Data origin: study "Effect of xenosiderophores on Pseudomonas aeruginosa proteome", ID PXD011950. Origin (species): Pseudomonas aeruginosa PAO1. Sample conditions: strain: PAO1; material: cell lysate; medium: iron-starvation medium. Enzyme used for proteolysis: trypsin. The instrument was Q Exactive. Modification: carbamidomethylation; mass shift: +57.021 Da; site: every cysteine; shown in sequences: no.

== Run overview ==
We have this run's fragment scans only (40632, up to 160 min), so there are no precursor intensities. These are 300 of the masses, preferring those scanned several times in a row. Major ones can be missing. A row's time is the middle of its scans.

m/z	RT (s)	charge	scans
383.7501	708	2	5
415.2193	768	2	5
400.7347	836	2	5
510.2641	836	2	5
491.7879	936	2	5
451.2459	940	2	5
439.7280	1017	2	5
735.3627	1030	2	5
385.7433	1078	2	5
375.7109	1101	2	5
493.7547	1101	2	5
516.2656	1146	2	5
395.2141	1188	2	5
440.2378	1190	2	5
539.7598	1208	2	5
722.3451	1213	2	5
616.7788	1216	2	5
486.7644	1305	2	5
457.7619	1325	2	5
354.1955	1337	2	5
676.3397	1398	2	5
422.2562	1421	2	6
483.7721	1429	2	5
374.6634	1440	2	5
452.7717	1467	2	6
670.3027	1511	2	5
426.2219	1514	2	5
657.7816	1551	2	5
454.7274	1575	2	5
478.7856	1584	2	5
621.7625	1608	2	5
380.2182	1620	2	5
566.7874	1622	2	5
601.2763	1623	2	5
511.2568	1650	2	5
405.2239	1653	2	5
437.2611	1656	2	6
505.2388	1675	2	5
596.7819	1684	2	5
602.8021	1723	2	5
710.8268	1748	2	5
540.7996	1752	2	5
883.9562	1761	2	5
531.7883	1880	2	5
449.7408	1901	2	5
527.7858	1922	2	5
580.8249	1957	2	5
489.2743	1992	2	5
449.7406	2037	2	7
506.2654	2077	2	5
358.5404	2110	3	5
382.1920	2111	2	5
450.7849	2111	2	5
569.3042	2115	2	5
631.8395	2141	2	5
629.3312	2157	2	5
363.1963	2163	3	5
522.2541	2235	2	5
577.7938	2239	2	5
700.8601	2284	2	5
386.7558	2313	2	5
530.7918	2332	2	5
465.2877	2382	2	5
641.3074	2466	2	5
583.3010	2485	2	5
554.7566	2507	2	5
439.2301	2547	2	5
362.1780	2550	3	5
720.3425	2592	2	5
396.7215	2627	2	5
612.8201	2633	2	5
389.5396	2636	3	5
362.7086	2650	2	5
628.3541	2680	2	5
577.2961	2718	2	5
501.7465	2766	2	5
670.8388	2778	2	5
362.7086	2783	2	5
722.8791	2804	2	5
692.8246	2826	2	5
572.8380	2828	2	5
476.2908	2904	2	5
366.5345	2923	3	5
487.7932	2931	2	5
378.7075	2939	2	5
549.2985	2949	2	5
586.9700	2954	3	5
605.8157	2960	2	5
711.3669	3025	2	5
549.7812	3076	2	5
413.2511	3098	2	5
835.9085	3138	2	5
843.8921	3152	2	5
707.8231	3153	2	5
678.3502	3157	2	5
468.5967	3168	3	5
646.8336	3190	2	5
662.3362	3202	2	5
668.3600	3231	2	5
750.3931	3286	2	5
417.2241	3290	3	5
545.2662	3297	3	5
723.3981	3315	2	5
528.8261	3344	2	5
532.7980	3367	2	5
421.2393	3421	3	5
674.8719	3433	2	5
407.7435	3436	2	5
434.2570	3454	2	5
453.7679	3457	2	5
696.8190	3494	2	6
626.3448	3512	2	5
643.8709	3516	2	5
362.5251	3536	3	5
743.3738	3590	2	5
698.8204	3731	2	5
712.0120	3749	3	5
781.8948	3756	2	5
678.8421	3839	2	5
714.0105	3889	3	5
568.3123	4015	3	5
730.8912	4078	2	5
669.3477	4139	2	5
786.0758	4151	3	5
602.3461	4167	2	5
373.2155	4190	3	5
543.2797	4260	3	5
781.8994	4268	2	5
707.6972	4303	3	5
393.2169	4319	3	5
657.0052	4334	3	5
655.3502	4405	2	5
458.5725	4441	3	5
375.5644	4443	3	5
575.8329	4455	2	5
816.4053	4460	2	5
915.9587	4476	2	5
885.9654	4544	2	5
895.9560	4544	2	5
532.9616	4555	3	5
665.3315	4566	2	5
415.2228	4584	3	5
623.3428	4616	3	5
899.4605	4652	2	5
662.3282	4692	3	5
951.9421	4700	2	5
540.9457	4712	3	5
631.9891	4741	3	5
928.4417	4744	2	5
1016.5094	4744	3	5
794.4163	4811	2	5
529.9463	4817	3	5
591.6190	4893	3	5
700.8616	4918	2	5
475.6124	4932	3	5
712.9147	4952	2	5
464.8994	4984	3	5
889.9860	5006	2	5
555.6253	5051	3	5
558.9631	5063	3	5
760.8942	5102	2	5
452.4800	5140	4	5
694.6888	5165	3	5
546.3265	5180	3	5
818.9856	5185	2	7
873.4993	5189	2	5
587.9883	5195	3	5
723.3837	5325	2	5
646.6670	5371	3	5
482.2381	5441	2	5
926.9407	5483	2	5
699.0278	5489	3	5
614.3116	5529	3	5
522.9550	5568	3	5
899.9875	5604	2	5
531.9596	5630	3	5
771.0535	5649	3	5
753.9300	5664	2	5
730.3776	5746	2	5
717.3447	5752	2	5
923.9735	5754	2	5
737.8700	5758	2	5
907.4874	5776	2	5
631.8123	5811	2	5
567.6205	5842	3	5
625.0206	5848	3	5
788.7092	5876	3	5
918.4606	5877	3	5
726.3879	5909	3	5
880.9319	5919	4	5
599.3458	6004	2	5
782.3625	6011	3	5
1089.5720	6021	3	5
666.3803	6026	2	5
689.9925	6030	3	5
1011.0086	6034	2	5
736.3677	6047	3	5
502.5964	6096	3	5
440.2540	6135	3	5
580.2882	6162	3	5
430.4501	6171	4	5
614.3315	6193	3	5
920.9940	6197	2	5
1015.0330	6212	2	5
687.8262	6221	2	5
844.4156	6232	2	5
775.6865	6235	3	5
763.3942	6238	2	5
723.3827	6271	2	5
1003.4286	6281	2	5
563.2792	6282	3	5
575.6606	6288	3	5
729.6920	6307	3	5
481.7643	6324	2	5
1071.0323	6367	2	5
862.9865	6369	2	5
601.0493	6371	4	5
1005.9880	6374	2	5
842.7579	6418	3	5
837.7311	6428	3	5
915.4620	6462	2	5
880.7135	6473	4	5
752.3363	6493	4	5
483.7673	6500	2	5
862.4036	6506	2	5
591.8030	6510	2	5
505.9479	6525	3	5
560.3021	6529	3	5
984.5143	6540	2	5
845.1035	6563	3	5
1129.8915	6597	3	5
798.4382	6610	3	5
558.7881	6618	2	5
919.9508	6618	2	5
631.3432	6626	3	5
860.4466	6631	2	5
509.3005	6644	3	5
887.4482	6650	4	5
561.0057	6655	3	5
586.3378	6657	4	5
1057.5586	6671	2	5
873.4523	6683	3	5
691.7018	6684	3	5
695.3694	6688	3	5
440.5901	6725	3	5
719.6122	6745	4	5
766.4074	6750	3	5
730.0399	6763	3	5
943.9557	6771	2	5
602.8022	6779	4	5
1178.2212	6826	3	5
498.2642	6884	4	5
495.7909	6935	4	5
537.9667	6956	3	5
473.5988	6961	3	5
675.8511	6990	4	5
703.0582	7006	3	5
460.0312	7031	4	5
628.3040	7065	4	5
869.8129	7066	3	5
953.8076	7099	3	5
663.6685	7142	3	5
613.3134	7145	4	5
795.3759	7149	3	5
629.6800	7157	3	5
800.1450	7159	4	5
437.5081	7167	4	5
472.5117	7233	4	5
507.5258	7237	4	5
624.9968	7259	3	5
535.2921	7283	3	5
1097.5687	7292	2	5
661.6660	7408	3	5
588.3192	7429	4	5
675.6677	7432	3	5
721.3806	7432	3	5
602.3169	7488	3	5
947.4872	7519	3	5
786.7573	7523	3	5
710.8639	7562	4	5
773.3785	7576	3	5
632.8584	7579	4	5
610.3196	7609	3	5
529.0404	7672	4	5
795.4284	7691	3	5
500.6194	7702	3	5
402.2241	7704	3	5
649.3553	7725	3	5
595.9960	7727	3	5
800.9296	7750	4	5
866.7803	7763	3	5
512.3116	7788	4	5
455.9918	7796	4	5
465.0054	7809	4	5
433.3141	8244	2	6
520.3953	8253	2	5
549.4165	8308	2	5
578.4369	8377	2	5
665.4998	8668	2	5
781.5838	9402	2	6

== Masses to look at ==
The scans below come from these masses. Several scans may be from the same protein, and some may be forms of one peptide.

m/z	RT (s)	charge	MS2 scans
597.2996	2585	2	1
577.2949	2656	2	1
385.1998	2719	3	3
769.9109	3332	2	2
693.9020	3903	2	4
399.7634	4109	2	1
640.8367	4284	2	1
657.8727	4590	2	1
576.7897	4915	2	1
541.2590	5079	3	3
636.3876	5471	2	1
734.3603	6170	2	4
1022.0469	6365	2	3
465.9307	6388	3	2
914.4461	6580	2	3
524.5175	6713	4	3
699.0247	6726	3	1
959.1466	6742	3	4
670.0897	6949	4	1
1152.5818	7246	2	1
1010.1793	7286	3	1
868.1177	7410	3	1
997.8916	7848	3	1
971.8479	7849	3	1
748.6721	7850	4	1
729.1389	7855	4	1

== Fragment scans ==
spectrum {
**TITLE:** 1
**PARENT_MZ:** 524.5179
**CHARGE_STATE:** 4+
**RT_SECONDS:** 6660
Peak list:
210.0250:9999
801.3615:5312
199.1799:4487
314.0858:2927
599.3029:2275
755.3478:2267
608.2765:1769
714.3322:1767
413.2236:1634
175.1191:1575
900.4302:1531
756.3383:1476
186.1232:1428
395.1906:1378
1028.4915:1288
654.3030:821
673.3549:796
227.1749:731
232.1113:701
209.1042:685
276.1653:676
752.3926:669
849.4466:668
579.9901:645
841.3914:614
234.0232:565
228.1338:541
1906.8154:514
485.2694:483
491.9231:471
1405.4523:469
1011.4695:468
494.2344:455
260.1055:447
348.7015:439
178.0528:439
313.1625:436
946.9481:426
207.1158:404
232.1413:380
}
Peptide: LLNVAHQYQQVSDWHTR
Probability correct: 99%
From: Glutamyl-tRNA(Gln) amidotransferase subunit A (gatA, Q9HVT8)
Peaks accounted for:
175.12 → y1
199.18 → a2
207.12 → y3^2
209.10 → int AH
227.17 → b2
228.13 → int LN
276.17 → y2
413.22 → y3
599.30 → y4
714.33 → y5
801.36 → y6
900.43 → y7
1011.47 → y8-17
1028.49 → y8

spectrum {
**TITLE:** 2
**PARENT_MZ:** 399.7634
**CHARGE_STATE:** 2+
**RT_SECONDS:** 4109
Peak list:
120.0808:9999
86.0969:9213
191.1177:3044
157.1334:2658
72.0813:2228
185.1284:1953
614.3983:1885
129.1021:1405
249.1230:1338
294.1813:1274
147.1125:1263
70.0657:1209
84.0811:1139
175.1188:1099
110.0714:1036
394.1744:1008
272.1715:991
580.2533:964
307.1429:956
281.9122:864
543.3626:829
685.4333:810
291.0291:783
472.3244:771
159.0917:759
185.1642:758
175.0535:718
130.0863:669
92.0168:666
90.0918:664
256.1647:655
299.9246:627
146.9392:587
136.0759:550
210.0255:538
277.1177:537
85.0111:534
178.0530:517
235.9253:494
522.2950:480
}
Peptide: IAAALALR
Probability correct: 99%
From: NADP-dependent malic enzyme (PA5046, Q9HUD3)
Peaks accounted for:
86.10 → imm(L/I)
157.13 → a2
175.12 → y1
185.13 → b2
256.16 → b3
472.32 → y4
543.36 → y5
614.40 → y6
685.43 → y7

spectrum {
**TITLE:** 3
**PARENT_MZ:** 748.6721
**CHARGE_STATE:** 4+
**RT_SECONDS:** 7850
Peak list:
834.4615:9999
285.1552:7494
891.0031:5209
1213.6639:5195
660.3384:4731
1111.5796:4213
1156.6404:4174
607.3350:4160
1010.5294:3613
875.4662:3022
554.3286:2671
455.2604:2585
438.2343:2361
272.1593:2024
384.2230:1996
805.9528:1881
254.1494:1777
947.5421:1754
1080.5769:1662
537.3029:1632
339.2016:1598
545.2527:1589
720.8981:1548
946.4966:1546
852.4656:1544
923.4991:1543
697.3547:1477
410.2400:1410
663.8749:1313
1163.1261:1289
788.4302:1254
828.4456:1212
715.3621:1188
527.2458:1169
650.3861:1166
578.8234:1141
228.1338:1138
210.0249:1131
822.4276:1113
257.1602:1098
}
Peptide: GNLVAVISDGTAILGLGNLGPLASKPVMEGK
Probability correct: 99%
From: NADP-dependent malic enzyme (PA5046, Q9HUD3)
Peaks accounted for:
228.13 → int NL
254.15 → int LAS-18
257.16 → a3
272.16 → int LAS
285.16 → b3
339.20 → int GPLA
384.22 → b4
438.23 → y8^2
455.26 → b5
537.30 → b6-17
554.33 → b6
578.82 → y11^2
607.34 → y12^2
650.39 → b7-17
660.34 → y6
663.87 → y13^2
720.90 → y14^2
788.43 → y7
805.95 → y16^2
834.46 → y17^2
875.47 → y8
891.00 → y18^2
946.50 → y9
947.54 → y19^2
1080.58 → b12-18
1156.64 → y11
1163.13 → y24^2
1213.66 → y12

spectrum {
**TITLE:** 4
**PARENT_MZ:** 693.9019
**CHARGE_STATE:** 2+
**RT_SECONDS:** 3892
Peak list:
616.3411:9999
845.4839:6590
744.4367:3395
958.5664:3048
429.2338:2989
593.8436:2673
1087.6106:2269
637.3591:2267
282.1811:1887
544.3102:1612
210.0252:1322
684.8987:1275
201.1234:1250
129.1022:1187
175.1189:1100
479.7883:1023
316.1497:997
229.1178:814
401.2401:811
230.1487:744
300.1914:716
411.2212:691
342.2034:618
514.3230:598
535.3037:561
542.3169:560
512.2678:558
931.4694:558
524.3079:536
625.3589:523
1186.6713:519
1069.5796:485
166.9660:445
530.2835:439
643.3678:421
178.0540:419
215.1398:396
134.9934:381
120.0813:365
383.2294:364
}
Peptide: LSVELTKPTATAR
Probability correct: 99%
From: NADP-dependent malic enzyme (PA5046, Q9HUD3)
Peaks accounted for:
175.12 → y1
201.12 → b2
215.14 → int LT
229.12 → int VE
230.15 → int TK
282.18 → b3-18
300.19 → b3
316.15 → int SVE
342.20 → int VEL
401.24 → a4
411.22 → b4-18
429.23 → b4
479.79 → y9^2
514.32 → a5
524.31 → b5-18
535.30 → y10-18^2
542.32 → b5
544.31 → y10^2
593.84 → y11^2
616.34 → y6
625.36 → b6-18
637.36 → y12^2
643.37 → b6
684.90 → precursor-18^2
744.44 → y7
845.48 → y8
958.57 → y9
1087.61 → y10
1186.67 → y11

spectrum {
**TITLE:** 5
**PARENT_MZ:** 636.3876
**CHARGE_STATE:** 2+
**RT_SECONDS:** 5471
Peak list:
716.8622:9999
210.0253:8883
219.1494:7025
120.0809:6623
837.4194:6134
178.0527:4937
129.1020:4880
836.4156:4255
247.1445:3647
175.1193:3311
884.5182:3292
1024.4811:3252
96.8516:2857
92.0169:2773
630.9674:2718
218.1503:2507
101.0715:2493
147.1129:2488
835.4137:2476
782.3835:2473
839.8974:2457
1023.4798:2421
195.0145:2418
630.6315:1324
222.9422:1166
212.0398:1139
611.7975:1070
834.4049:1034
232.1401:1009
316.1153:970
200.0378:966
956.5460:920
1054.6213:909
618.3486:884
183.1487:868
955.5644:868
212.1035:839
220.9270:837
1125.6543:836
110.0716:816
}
Peptide: RLITVVSDAVAK
Probability correct: 70%
From: NADP-dependent malic enzyme (PA5046, Q9HUD3), if the peptide is right
Peaks accounted for:
129.10 → y1-18
147.11 → y1
218.15 → y2
884.52 → b8
955.56 → b9
1054.62 → b10
1125.65 → b11

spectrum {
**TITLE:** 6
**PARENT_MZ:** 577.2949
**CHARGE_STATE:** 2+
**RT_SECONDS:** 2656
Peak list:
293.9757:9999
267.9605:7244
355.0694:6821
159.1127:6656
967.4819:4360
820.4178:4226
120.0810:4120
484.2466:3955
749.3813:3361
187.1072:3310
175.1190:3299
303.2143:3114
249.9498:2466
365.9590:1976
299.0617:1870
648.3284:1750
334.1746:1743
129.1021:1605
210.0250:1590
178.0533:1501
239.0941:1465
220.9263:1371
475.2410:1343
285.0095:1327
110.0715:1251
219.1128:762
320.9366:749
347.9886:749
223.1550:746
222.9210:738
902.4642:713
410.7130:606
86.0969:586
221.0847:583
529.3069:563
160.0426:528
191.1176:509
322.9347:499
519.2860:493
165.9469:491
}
Peptide: SVFATETDKR
Probability correct: 99%
From: NADP-dependent malic enzyme (PA5046, Q9HUD3)
Peaks accounted for:
120.08 → imm(F)
159.11 → a2
175.12 → y1
187.11 → b2
191.12 → int FA-28
219.11 → int FA
303.21 → y2
334.17 → b3
410.71 → y7^2
475.24 → y8-18^2
484.25 → y8^2
519.29 → y4
648.33 → y5
749.38 → y6
820.42 → y7
967.48 → y8

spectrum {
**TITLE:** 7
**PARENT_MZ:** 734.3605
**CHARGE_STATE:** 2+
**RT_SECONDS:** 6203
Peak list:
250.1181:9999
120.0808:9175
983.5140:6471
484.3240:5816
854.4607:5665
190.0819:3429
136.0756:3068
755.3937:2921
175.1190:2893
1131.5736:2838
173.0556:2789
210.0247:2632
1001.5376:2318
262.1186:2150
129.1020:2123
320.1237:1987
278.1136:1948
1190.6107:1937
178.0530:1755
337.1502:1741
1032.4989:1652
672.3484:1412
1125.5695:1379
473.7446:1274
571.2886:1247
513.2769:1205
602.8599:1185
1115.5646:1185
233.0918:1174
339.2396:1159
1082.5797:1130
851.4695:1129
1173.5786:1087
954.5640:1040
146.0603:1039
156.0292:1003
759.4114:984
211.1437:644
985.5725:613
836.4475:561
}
Peptide: NYPLKSVDDVFNG
Probability correct: 90%
From: NADP-dependent malic enzyme (PA5046, Q9HUD3)
Peaks accounted for:
120.08 → imm(F)
136.08 → imm(Y)
173.06 → y2-17
190.08 → y2
211.14 → int PL
250.12 → a2
262.12 → int FN
278.11 → b2
320.12 → y3-17
337.15 → y3
339.24 → int PLK
1032.50 → b9
1131.57 → b10
1173.58 → y11-17
1190.61 → y11

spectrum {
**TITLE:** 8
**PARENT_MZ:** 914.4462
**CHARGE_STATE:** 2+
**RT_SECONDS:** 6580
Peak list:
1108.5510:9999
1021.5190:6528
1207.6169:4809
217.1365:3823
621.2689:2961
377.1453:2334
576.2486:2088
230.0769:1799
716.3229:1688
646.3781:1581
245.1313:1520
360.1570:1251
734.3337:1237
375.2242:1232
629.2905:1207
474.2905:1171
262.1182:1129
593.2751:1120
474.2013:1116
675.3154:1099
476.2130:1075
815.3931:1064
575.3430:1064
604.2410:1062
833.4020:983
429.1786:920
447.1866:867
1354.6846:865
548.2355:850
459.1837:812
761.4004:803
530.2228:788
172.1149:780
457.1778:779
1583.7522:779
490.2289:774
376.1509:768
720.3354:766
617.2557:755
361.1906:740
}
Peptide: MLDNFVSPYDATVVEK
Probability correct: 99%
From: Glutamyl-tRNA(Gln) amidotransferase subunit A (gatA, Q9HVT8)
Peaks accounted for:
217.14 → a2
230.08 → int DN
245.13 → b2
262.12 → int NF
360.16 → b3
375.22 → y3
376.15 → int PYD
377.15 → int DNF
447.19 → int PYDA
457.18 → b4-17
474.20 → b4
474.29 → y4
476.21 → int DNFV
490.23 → int LDNF
548.24 → int PYDAT
575.34 → y5
593.28 → a5
604.24 → b5-17
621.27 → b5
646.38 → y6
720.34 → b6
761.40 → y7
1021.52 → y9
1108.55 → y10
1207.62 → y11
1354.68 → y12
1583.75 → y14

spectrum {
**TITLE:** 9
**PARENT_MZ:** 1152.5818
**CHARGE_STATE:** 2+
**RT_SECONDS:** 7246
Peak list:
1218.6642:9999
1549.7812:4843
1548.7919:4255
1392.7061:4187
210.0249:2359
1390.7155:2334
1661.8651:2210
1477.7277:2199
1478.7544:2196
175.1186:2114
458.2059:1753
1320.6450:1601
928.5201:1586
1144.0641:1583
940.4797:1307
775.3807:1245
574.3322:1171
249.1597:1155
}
Peptide: GQPTCVLASGDPMLFGVGASLAR
Probability correct: 90%
From: Precorrin-6Y C(5,15)-methyltransferase [decarboxylating] (cobL, Q9HZU0)
Peaks accounted for:
175.12 → y1
458.21 → int PTCV
574.33 → y6
1144.06 → precursor-17^2
1218.66 → y12
1390.72 → y14
1477.73 → y15
1548.79 → y16
1661.87 → y17

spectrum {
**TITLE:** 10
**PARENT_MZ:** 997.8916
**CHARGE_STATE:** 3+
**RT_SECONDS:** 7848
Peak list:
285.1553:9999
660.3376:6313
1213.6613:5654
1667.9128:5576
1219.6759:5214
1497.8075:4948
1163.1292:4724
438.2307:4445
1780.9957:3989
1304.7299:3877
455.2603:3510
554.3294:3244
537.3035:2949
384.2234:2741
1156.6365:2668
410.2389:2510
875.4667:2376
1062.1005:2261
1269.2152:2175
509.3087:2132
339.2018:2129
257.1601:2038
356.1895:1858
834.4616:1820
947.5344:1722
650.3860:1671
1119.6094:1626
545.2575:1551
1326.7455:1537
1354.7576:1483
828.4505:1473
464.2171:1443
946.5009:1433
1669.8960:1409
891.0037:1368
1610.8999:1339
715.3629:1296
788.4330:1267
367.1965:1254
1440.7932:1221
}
Same neutral mass as scan 3, in a different charge state and at about the same time. Shared peaks include scan 3's y7, y8, y9, y11, y12, y17^2, y18^2 and y24^2.
Peptide: GNLVAVISDGTAILGLGNLGPLASKPVMEGK
Probability correct: 98%
From: NADP-dependent malic enzyme (PA5046, Q9HUD3)
Peaks accounted for:
257.16 → a3
285.16 → b3
339.20 → int GPLA
367.20 → b4-17
384.22 → b4
455.26 → b5
464.22 → y4
537.30 → b6-17
554.33 → b6
650.39 → b7-17
660.34 → y6
788.43 → y7
834.46 → y17^2
875.47 → y8
891.00 → y18^2
946.50 → y9
1062.10 → y22^2
1119.61 → y23^2
1156.64 → y11
1163.13 → y24^2
1213.66 → y12
1219.68 → y25^2
1269.22 → y26^2
1304.73 → y27^2
1326.75 → y13
1440.79 → y14
1497.81 → y15
1610.90 → y16
1667.91 → y17
1781.00 → y18

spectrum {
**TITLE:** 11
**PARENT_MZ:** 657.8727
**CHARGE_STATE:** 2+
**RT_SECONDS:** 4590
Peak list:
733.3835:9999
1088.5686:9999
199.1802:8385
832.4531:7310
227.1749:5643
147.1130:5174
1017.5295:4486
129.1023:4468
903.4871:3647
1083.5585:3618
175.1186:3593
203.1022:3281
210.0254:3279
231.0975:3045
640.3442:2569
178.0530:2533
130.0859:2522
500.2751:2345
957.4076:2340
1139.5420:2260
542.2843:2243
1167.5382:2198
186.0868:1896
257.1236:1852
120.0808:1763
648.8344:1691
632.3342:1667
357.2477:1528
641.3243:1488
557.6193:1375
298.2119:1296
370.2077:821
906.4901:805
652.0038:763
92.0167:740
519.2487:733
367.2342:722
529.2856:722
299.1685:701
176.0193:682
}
Peptide: LLANAVTLQSER
Probability correct: 99%
From: Precorrin-6Y C(5,15)-methyltransferase [decarboxylating] (cobL, Q9HZU0)
Peaks accounted for:
175.12 → y1
186.09 → int AN
199.18 → a2
227.17 → b2
257.12 → int ANA
298.21 → b3
299.17 → int LAN
370.21 → int LANA
519.25 → y4
632.33 → y5
733.38 → y6
832.45 → y7
903.49 → y8
1017.53 → y9
1088.57 → y10

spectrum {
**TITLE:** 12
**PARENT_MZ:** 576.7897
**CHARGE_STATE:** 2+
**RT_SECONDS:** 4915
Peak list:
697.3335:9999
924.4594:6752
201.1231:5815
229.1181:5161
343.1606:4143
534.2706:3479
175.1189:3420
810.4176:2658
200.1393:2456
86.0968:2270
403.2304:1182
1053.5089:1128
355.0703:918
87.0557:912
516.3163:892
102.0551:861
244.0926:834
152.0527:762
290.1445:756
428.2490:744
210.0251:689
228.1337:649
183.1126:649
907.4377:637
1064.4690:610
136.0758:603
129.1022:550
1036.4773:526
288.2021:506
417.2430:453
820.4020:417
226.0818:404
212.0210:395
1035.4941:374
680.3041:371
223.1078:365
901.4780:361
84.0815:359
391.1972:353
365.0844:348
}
Peptide: VENIYMIDR
Probability correct: 99%
From: NADP-dependent malic enzyme (PA5046, Q9HUD3)
Peaks accounted for:
86.10 → imm(L/I)
87.06 → imm(N)
102.06 → imm(E)
136.08 → imm(Y)
175.12 → y1
200.14 → int NI-28
201.12 → a2
226.08 → int EN-18
228.13 → int NI
229.12 → b2
244.09 → int EN
290.14 → y2
343.16 → b3
391.20 → int NIY
403.23 → y3
534.27 → y4
680.30 → y5-17
697.33 → y5
810.42 → y6
907.44 → y7-17
924.46 → y7
1035.49 → y8-18
1036.48 → y8-17
1053.51 → y8

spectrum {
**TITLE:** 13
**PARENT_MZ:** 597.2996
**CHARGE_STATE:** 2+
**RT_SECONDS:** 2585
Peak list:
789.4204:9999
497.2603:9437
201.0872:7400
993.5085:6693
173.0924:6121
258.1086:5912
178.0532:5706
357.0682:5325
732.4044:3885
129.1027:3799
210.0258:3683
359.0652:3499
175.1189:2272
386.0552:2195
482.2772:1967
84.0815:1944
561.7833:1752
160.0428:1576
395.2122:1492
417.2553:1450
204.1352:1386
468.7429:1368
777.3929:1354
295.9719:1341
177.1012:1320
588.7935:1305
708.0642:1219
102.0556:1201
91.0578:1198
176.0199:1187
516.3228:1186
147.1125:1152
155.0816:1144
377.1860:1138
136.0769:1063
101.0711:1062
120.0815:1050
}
Peptide: AEGFGSEVKNR
Probability correct: 99%
From: Glutamyl-tRNA(Gln) amidotransferase subunit A (gatA, Q9HVT8)
Peaks accounted for:
84.08 → imm(K-17)
102.06 → imm(E)
120.08 → imm(F)
173.09 → a2
175.12 → y1
201.09 → b2
258.11 → b3
395.21 → y7^2
417.26 → y3
468.74 → y8^2
497.26 → y9^2
516.32 → y4
561.78 → y10^2
588.79 → precursor-17^2
732.40 → y6
789.42 → y7
993.51 → y9

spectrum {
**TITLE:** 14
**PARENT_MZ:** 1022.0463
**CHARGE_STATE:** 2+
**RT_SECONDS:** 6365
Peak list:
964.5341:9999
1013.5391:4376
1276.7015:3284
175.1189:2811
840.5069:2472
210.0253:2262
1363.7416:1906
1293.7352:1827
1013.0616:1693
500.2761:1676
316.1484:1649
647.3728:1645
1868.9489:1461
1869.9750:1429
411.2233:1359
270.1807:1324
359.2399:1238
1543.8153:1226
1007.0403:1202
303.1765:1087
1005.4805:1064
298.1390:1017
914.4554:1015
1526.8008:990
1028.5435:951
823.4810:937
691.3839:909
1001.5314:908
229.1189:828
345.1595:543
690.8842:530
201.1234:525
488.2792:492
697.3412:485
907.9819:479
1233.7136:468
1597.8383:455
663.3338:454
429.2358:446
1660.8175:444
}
Peptide: DLSLAYSPGVAEPVREIAR
Probability correct: 99%
From: NADP-dependent malic enzyme (PA5046, Q9HUD3)
Peaks accounted for:
175.12 → y1
201.12 → a2
229.12 → b2
298.14 → b3-18
316.15 → b3
359.24 → y3
411.22 → b4-18
429.24 → b4
488.28 → y4
500.28 → b5
647.37 → y12^2
663.33 → b6
690.88 → y13^2
823.48 → y7-17
840.51 → y7
907.98 → y17^2
964.53 → y18^2
1013.06 → precursor-18^2
1013.54 → precursor-17^2
1276.70 → y12-17
1293.74 → y12
1363.74 → y13-17
1526.80 → y14-17
1543.82 → y14
1597.84 → y15-17
1868.95 → b18

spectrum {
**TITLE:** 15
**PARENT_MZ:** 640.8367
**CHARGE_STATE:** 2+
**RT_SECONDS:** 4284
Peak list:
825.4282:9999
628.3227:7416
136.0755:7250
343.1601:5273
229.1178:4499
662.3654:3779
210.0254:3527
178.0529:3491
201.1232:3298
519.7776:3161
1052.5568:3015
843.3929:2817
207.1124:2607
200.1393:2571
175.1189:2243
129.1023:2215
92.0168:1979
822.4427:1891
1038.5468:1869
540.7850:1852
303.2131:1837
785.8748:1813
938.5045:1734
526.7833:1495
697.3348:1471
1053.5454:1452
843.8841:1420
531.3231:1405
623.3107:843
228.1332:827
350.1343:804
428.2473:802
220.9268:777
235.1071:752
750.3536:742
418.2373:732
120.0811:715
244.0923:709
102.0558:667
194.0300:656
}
Relative to scan 12, this peptide measures about 128.09 Da heavier. The peaks in common include that scan's b2 and b3. Shifted by that mass: that scan's y1 to 303.21 (y2 here), y2 to 418.24 (y3 here), y3 to 531.32 (y4 here), y4 to 662.37 (y5 here), y5 to 825.43 (y6 here).
Peptide: VENIYMIDRK
Probability correct: 99%
From: NADP-dependent malic enzyme (PA5046, Q9HUD3)
Peaks accounted for:
102.06 → imm(E)
129.10 → y1-18
136.08 → imm(Y)
200.14 → int NI-28
201.12 → a2
228.13 → int NI
229.12 → b2
244.09 → int EN
303.21 → y2
343.16 → b3
418.24 → y3
526.78 → y8^2
531.32 → y4
662.37 → y5
750.35 → b6
825.43 → y6
938.50 → y7
1052.56 → y8

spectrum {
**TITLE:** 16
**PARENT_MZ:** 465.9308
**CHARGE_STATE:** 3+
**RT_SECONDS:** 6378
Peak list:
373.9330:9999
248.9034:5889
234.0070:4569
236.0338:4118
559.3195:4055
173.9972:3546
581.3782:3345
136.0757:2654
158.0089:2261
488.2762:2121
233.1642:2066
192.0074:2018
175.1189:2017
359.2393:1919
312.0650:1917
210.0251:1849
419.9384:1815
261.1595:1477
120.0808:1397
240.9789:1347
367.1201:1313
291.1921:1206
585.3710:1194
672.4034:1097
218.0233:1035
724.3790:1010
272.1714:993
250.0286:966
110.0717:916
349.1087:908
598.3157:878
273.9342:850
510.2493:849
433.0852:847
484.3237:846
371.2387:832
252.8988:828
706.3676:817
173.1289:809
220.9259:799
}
Peptide: MLHQLTLAEIAR
Probability correct: 95%
From: Glutamyl-tRNA(Gln) amidotransferase subunit A (gatA, Q9HVT8)
Peaks accounted for:
110.07 → imm(H)
175.12 → y1
359.24 → y3
510.25 → b4
559.32 → y5
672.40 → y6
706.37 → b6-18
724.38 → b6

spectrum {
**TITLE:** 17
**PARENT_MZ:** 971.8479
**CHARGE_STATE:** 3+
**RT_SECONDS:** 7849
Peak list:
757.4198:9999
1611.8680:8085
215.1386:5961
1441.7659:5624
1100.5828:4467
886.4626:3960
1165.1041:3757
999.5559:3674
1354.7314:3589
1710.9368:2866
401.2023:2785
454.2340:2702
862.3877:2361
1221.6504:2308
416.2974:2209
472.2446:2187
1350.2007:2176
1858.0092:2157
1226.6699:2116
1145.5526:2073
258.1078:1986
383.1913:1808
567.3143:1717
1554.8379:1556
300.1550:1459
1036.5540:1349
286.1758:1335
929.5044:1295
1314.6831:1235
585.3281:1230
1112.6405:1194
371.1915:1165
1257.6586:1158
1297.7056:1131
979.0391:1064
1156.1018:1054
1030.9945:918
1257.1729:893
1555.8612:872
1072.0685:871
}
Peptide: TLADALEGADVFVGLSGANLLEPEDLKR
Probability correct: 99%
From: NADP-dependent malic enzyme (PA5046, Q9HUD3)
Peaks accounted for:
215.14 → b2
258.11 → int ADA
286.18 → b3
300.16 → int LAD
371.19 → int LADA
383.19 → b4-18
401.20 → b4
416.30 → y3
454.23 → b5-18
472.24 → b5
567.31 → b6-18
585.33 → b6
757.42 → y6
886.46 → y7
929.50 → y17^2
979.04 → y18^2
999.56 → y8
1036.55 → y19^2
1072.07 → y20^2
1100.58 → y21^2
1112.64 → y9
1156.10 → y22-18^2
1165.10 → y22^2
1221.65 → y23^2
1226.67 → y10
1257.17 → y24^2
1297.71 → y11
1314.68 → y25^2
1350.20 → y26^2
1354.73 → y12
1441.77 → y13
1554.84 → y14
1611.87 → y15
1710.94 → y16
1858.01 → y17

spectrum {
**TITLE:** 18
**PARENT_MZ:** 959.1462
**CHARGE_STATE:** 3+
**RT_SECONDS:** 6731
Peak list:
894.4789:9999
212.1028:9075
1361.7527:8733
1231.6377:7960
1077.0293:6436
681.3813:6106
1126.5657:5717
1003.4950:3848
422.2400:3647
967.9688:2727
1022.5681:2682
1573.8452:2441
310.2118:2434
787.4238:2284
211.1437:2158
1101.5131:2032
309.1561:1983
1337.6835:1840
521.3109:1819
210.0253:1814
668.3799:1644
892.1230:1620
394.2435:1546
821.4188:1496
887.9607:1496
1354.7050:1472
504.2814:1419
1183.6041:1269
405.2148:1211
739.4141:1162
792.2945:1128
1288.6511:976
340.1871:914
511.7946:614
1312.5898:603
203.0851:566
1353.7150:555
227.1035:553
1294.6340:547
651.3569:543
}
Peptide: MAPNPIVFACSNPDPEIKPELAHATR
Probability correct: 99%
From: NADP-dependent malic enzyme (PA5046, Q9HUD3)
Peaks accounted for:
203.09 → b2
211.14 → int PI
212.10 → int PN
227.10 → int PE
309.16 → int PNP
310.21 → int PIV
340.19 → int PEI
422.24 → int PNPI
511.79 → y9^2
521.31 → int PNPIV
651.36 → y6-17
668.38 → y6
681.38 → y12^2
787.42 → y14^2
887.96 → y16^2
894.48 → y8
967.97 → y17^2
1003.50 → y18^2
1022.57 → y9
1077.03 → y19^2
1101.51 → b10
1126.57 → y20^2
1231.64 → y22^2
1288.65 → y23^2
1361.75 → y12
1573.85 → y14

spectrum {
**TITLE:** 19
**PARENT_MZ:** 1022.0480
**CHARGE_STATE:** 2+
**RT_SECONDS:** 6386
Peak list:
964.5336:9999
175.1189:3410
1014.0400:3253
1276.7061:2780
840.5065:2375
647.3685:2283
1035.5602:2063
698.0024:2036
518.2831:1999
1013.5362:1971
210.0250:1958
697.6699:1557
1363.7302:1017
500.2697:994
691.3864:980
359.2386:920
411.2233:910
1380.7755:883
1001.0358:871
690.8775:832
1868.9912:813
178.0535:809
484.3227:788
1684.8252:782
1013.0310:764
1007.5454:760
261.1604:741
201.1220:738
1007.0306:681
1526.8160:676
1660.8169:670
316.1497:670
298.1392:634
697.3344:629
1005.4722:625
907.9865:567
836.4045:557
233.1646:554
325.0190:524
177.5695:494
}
Same precursor as scan 14 and at about the same time. The peaks in common include that scan's b5, y1, y3, y7, y12^2, y13^2, y17^2 and y18^2.
Peptide: DLSLAYSPGVAEPVREIAR
Probability correct: 99%
From: NADP-dependent malic enzyme (PA5046, Q9HUD3)
Peaks accounted for:
175.12 → y1
201.12 → a2
298.14 → b3-18
316.15 → b3
359.24 → y3
411.22 → b4-18
500.27 → b5
647.37 → y12^2
690.88 → y13^2
840.51 → y7
907.99 → y17^2
964.53 → y18^2
1013.03 → precursor-18^2
1013.54 → precursor-17^2
1014.04 → precursor-17^2 M+1
1276.71 → y12-17
1363.73 → y13-17
1380.78 → y13
1526.82 → y14-17
1684.83 → b16
1868.99 → b18

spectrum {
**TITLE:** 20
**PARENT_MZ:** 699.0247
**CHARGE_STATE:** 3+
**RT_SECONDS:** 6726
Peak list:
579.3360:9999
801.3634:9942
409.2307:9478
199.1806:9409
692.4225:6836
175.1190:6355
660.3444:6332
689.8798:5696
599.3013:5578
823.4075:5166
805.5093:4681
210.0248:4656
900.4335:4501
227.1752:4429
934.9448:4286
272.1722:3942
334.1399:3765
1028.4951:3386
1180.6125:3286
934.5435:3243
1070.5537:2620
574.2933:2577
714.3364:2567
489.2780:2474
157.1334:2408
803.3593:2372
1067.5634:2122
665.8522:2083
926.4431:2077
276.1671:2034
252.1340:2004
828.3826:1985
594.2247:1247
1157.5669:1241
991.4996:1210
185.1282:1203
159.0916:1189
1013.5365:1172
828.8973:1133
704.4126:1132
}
Same neutral mass as scan 1, at another charge. Shared peaks include that scan's b2, y1, y2, y4, y5, y6, y7 and y8.
Peptide: LLNVAHQYQQVSDWHTR
Probability correct: 90%
From: Glutamyl-tRNA(Gln) amidotransferase subunit A (gatA, Q9HVT8)
Peaks accounted for:
159.09 → imm(W)
175.12 → y1
199.18 → a2
227.18 → b2
276.17 → y2
599.30 → y4
714.34 → y5
801.36 → y6
828.38 → y13^2
900.43 → y7
934.94 → y15^2
1028.50 → y8
1067.56 → b9
Further peaks fit a co-eluting peptide: FADMELIGIPHR (2+, m/z 699.86): b3 334.14, y3 409.23, y5 579.34, b5 594.22, y6 692.42, y7 805.51, y8 934.54, y10 1180.61

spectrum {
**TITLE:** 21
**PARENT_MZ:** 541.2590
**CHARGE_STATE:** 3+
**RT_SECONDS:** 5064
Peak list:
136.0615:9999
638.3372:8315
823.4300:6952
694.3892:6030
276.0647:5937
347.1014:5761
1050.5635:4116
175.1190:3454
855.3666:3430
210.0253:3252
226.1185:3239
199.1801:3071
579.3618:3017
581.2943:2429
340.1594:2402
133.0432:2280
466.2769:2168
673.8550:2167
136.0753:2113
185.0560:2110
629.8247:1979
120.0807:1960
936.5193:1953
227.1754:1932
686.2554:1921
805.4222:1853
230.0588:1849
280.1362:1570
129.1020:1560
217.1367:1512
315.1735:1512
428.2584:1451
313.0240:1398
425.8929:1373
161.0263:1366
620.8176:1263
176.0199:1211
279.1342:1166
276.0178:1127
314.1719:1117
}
Peptide: CDAPQNLEDLYKR
Probability correct: 99%
From: Glutamyl-tRNA(Gln) amidotransferase subunit A (gatA, Q9HVT8)
Peaks accounted for:
133.04 → a1
136.08 → imm(Y)
175.12 → y1
226.12 → int PQ
276.06 → b2
340.16 → int PQN
347.10 → b3
425.89 → y10^3
466.28 → y3
579.36 → y4
581.29 → y9-17^2
629.82 → y10-17^2
638.34 → y10^2
673.86 → y11^2
686.26 → b6
694.39 → y5
805.42 → y6-18
823.43 → y6
936.52 → y7
1050.56 → y8

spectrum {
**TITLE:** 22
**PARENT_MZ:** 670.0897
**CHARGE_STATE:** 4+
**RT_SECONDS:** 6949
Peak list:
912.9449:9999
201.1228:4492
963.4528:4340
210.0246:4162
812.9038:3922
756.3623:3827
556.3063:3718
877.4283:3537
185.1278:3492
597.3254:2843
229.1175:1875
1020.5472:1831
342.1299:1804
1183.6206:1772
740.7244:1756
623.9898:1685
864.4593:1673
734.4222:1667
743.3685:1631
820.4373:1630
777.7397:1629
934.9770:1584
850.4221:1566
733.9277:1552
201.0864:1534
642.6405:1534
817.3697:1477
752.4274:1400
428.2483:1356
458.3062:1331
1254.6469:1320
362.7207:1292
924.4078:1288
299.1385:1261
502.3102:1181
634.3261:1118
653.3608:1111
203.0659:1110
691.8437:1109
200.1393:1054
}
Peptide: DLAKQPVPEDVCAAYGVDKLEFGR
Probability correct: 90%
From: NADP-dependent malic enzyme (PA5046, Q9HUD3)
Peaks accounted for:
201.12 → a2
229.12 → b2
342.13 → int PED
428.25 → b4
556.31 → b5
642.64 → y17^3
653.36 → b6
734.42 → b7-18
743.37 → y13^2
752.43 → b7
850.42 → y15^2
864.46 → y7
963.45 → y17^2
1020.55 → y9
1183.62 → y10
1254.65 → y11

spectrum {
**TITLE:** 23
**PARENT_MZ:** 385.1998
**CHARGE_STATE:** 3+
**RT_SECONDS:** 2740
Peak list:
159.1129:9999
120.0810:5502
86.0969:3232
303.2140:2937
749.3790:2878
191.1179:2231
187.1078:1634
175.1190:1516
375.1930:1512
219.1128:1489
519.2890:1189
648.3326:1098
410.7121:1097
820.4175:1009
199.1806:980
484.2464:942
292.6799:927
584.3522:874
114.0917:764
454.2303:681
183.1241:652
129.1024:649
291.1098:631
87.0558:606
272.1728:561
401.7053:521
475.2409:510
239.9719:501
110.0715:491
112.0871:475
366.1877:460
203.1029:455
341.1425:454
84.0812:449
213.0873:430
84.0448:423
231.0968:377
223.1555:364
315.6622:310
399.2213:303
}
Same neutral mass as scan 6, in a different charge state. Recurring here: that scan's y1, y2, y4, y5, y6, y7, y7^2 and y8^2.
Peptide: SVFATETDKR
Probability correct: 99%
From: NADP-dependent malic enzyme (PA5046, Q9HUD3)
Peaks accounted for:
84.04 → imm(E-18)
84.08 → imm(K-17)
112.09 → imm(R-17)
120.08 → imm(F)
159.11 → a2
175.12 → y1
187.11 → b2
191.12 → int FA-28
203.10 → int TE-28
213.09 → int TE-18
219.11 → int FA
231.10 → int TE
303.21 → y2
315.66 → y5-18^2
366.19 → y6-18^2
375.19 → y6^2
401.71 → y7-18^2
410.71 → y7^2
475.24 → y8-18^2
484.25 → y8^2
519.29 → y4
648.33 → y5
749.38 → y6
820.42 → y7

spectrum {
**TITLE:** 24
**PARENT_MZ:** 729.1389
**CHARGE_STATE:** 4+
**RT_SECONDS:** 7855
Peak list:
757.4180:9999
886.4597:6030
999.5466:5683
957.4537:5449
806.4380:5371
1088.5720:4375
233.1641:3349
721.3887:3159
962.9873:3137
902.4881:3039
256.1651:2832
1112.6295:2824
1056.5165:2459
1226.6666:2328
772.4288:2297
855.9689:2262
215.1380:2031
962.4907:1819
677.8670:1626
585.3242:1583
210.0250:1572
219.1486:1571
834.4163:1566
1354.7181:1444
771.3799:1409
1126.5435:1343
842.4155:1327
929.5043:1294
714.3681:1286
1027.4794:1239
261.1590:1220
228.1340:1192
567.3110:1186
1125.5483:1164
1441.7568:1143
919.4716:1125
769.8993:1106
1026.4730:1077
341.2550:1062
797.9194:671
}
Same neutral mass as scan 17, at another charge and at about the same time. Shared peaks include scan 17's y6, y7, y8, y9, y10, y12, y13 and y17^2.
Peptide: TLADALEGADVFVGLSGANLLEPEDLKR
Probability correct: 99%
From: NADP-dependent malic enzyme (PA5046, Q9HUD3)
Peaks accounted for:
215.14 → b2
228.13 → int NL
567.31 → b6-18
585.32 → b6
677.87 → y12^2
714.37 → b7
721.39 → y13^2
757.42 → y6
771.38 → b8
797.92 → y15-17^2
806.44 → y15^2
842.42 → b9
855.97 → y16^2
886.46 → y7
929.50 → y17^2
957.45 → b10
999.55 → y8
1056.52 → b11
1112.63 → y9
1226.67 → y10
1354.72 → y12
1441.76 → y13

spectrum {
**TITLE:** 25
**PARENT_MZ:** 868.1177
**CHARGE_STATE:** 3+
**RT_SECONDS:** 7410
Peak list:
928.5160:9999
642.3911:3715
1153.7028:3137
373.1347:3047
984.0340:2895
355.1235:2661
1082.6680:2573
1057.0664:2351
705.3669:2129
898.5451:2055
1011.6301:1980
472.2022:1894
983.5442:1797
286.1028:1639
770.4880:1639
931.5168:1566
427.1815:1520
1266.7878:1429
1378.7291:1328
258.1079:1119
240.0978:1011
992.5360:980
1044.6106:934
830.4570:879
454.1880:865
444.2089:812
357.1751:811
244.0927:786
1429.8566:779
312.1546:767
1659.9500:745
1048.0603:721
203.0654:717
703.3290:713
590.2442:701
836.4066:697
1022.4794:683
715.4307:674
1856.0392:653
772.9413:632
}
Peptide: DSTSVEQPVDDYLAALQKPLSGLR
Probability correct: 99%
From: Glutamyl-tRNA(Gln) amidotransferase subunit A (gatA, Q9HVT8)
Peaks accounted for:
203.07 → b2
240.10 → int EQ-18
258.11 → int EQ
286.10 → b3-18
312.15 → int PVD
357.18 → int VEQ
373.13 → b4-18
427.18 → int PVDD
444.21 → int SVEQ
472.20 → b5-18
590.24 → int PVDDY
642.39 → y6
703.33 → int PVDDYL
715.43 → y13^2
770.49 → y7
772.94 → y14^2
830.46 → y15^2
898.55 → y8
928.52 → y17^2
983.54 → y18-18^2
984.03 → y18-17^2
992.54 → y18^2
1011.63 → y9
1048.06 → y19-18^2
1057.07 → y19^2
1082.67 → y10
1153.70 → y11
1266.79 → y12
1429.86 → y13
1856.04 → y17

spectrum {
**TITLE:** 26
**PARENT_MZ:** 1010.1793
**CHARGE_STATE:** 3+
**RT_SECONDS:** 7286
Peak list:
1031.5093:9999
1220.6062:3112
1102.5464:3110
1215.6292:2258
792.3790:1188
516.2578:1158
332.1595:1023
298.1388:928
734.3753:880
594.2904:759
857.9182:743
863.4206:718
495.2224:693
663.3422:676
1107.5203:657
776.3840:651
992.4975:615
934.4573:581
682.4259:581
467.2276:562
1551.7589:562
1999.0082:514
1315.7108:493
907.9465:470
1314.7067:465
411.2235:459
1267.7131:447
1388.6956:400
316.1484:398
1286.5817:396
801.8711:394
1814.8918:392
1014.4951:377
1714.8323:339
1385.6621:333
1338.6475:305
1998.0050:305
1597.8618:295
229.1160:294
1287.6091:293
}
Peptide: DISLPNMQHAIPAYYVIAPAEASSNLSR
Probability correct: 99%
From: Glutamyl-tRNA(Gln) amidotransferase subunit A (gatA, Q9HVT8)
Peaks accounted for:
229.12 → b2
298.14 → b3-18
316.15 → b3
332.16 → int PAY
411.22 → b4-18
495.22 → int PAYY
516.26 → y10^2
594.29 → int PAYYV
663.34 → y6
734.38 → y7
776.38 → b14^2
857.92 → b15^2
863.42 → y8
934.46 → y9
1031.51 → y10
1102.55 → y11
1107.52 → b10
1215.63 → y12
1220.61 → b11
1314.71 → y13
1315.71 → y13 M+1
1388.70 → b13
1551.76 → b14
1714.83 → b15
1998.01 → b18
1999.01 → b18 M+1

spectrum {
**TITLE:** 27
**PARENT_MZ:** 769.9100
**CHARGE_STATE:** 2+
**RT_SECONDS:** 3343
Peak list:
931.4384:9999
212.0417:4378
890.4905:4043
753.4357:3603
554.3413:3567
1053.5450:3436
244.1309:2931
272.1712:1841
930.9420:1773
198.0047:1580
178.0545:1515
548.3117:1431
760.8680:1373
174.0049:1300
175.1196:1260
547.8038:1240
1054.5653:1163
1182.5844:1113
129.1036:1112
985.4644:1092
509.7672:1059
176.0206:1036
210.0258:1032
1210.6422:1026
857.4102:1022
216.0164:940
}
Peptide: TAALEYHAQPRPGK
Probability correct: 99%
From: NADP-dependent malic enzyme (PA5046, Q9HUD3)
Peaks accounted for:
244.13 → b3
554.34 → y5
753.44 → y7
857.41 → b8
890.49 → y8
985.46 → b9
1053.55 → y9
1182.58 → y10

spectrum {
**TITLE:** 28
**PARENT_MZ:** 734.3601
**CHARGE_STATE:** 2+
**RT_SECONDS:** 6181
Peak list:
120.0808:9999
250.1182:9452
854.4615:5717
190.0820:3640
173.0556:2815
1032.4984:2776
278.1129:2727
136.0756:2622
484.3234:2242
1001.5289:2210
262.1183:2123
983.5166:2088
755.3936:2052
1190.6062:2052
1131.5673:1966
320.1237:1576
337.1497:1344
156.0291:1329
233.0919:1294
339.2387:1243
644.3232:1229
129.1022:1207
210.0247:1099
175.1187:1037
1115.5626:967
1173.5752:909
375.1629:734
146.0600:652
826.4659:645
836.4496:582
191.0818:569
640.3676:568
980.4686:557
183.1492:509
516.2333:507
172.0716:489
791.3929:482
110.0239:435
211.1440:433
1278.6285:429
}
The same precursor as scan 7 and at about the same time. The peaks in common include scan 7's b2, b9, b10, y2, y3 and y11.
Peptide: NYPLKSVDDVFNG
Probability correct: 99%
From: NADP-dependent malic enzyme (PA5046, Q9HUD3)
Peaks accounted for:
120.08 → imm(F)
136.08 → imm(Y)
172.07 → y2-18
173.06 → y2-17
183.15 → int PL-28
190.08 → y2
211.14 → int PL
250.12 → a2
262.12 → int FN
278.11 → b2
320.12 → y3-17
337.15 → y3
339.24 → int PLK
375.16 → b3
640.37 → int PLKSVD
980.47 → y9
1032.50 → b9
1131.57 → b10
1173.58 → y11-17
1190.61 → y11
1278.63 → b11

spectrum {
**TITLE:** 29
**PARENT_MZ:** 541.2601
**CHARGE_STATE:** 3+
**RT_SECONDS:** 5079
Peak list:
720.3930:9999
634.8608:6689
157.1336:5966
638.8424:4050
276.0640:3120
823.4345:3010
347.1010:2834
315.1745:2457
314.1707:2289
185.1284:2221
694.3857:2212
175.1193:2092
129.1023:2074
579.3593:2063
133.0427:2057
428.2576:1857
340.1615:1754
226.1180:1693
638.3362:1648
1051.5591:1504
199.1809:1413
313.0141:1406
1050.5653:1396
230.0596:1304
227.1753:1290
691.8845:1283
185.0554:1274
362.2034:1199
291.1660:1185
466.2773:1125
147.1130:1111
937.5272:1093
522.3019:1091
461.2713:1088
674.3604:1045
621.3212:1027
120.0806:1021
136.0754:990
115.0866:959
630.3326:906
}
Same precursor as scan 21 and at about the same time. Shared peaks include scan 21's b2, b3, y1, y3, y4, y5, y6 and y10^2.
Peptide: CDAPQNLEDLYKR
Probability correct: 99%
From: Glutamyl-tRNA(Gln) amidotransferase subunit A (gatA, Q9HVT8)
Peaks accounted for:
133.04 → a1
136.08 → imm(Y)
175.12 → y1
276.06 → b2
340.16 → int PQN
347.10 → b3
466.28 → y3
579.36 → y4
638.34 → y10^2
694.39 → y5
823.43 → y6

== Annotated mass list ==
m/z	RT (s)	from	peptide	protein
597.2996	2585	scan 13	AEGFGSEVKNR	gatA
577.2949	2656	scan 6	SVFATETDKR	NADP-dependent malic enzyme (Q9HUD3)
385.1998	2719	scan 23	SVFATETDKR	NADP-dependent malic enzyme (Q9HUD3)
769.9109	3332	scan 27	TAALEYHAQPRPGK	NADP-dependent malic enzyme (Q9HUD3)
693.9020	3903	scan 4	LSVELTKPTATAR	NADP-dependent malic enzyme (Q9HUD3)
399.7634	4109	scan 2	IAAALALR	NADP-dependent malic enzyme (Q9HUD3)
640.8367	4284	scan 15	VENIYMIDRK	NADP-dependent malic enzyme (Q9HUD3)
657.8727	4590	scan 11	LLANAVTLQSER	cobL
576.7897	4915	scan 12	VENIYMIDR	NADP-dependent malic enzyme (Q9HUD3)
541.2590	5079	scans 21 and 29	CDAPQNLEDLYKR	gatA
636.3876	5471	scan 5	RLITVVSDAVAK (uncertain)	NADP-dependent malic enzyme (Q9HUD3), if the peptide is right
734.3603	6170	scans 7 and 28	NYPLKSVDDVFNG	NADP-dependent malic enzyme (Q9HUD3)
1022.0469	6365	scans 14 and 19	DLSLAYSPGVAEPVREIAR	NADP-dependent malic enzyme (Q9HUD3)
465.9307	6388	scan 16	MLHQLTLAEIAR	gatA
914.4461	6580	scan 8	MLDNFVSPYDATVVEK	gatA
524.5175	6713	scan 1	LLNVAHQYQQVSDWHTR	gatA
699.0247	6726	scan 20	LLNVAHQYQQVSDWHTR	gatA
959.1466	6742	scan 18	MAPNPIVFACSNPDPEIKPELAHATR	NADP-dependent malic enzyme (Q9HUD3)
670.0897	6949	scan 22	DLAKQPVPEDVCAAYGVDKLEFGR	NADP-dependent malic enzyme (Q9HUD3)
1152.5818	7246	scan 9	GQPTCVLASGDPMLFGVGASLAR	cobL
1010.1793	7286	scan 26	DISLPNMQHAIPAYYVIAPAEASSNLSR	gatA
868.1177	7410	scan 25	DSTSVEQPVDDYLAALQKPLSGLR	gatA
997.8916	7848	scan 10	GNLVAVISDGTAILGLGNLGPLASKPVMEGK	NADP-dependent malic enzyme (Q9HUD3)
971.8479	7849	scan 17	TLADALEGADVFVGLSGANLLEPEDLKR	NADP-dependent malic enzyme (Q9HUD3)
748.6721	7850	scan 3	GNLVAVISDGTAILGLGNLGPLASKPVMEGK	NADP-dependent malic enzyme (Q9HUD3)
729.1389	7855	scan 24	TLADALEGADVFVGLSGANLLEPEDLKR	NADP-dependent malic enzyme (Q9HUD3)

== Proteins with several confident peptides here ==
- Scans 1, 8, 13, 16, 20, 21, 25, 26 and 29: 7 peptides of Glutamyl-tRNA(Gln) amidotransferase subunit A (gatA, Q9HVT8). These scans cover residues 1-12, 93-108, 235-258, 294-321, 331-343, 346-356 and 463-479 of its 484 residues.
- Scans 2, 3, 4, 6, 7, 10, 12, 14, 15, 17, 18, 19, 22, 23, 24, 27 and 28: 12 peptides of NADP-dependent malic enzyme (PA5046, Q9HUD3). These scans cover residues 6-51, 63-93, 212-221, 236-299, 342-373 and 410-422 of its 422 residues. Scan 5 may belong here too.
- Scans 9 and 11: 2 peptides of Precorrin-6Y C(5,15)-methyltransferase [decarboxylating] (cobL, Q9HZU0). These scans cover residues 73-95 and 351-362 of its 415 residues.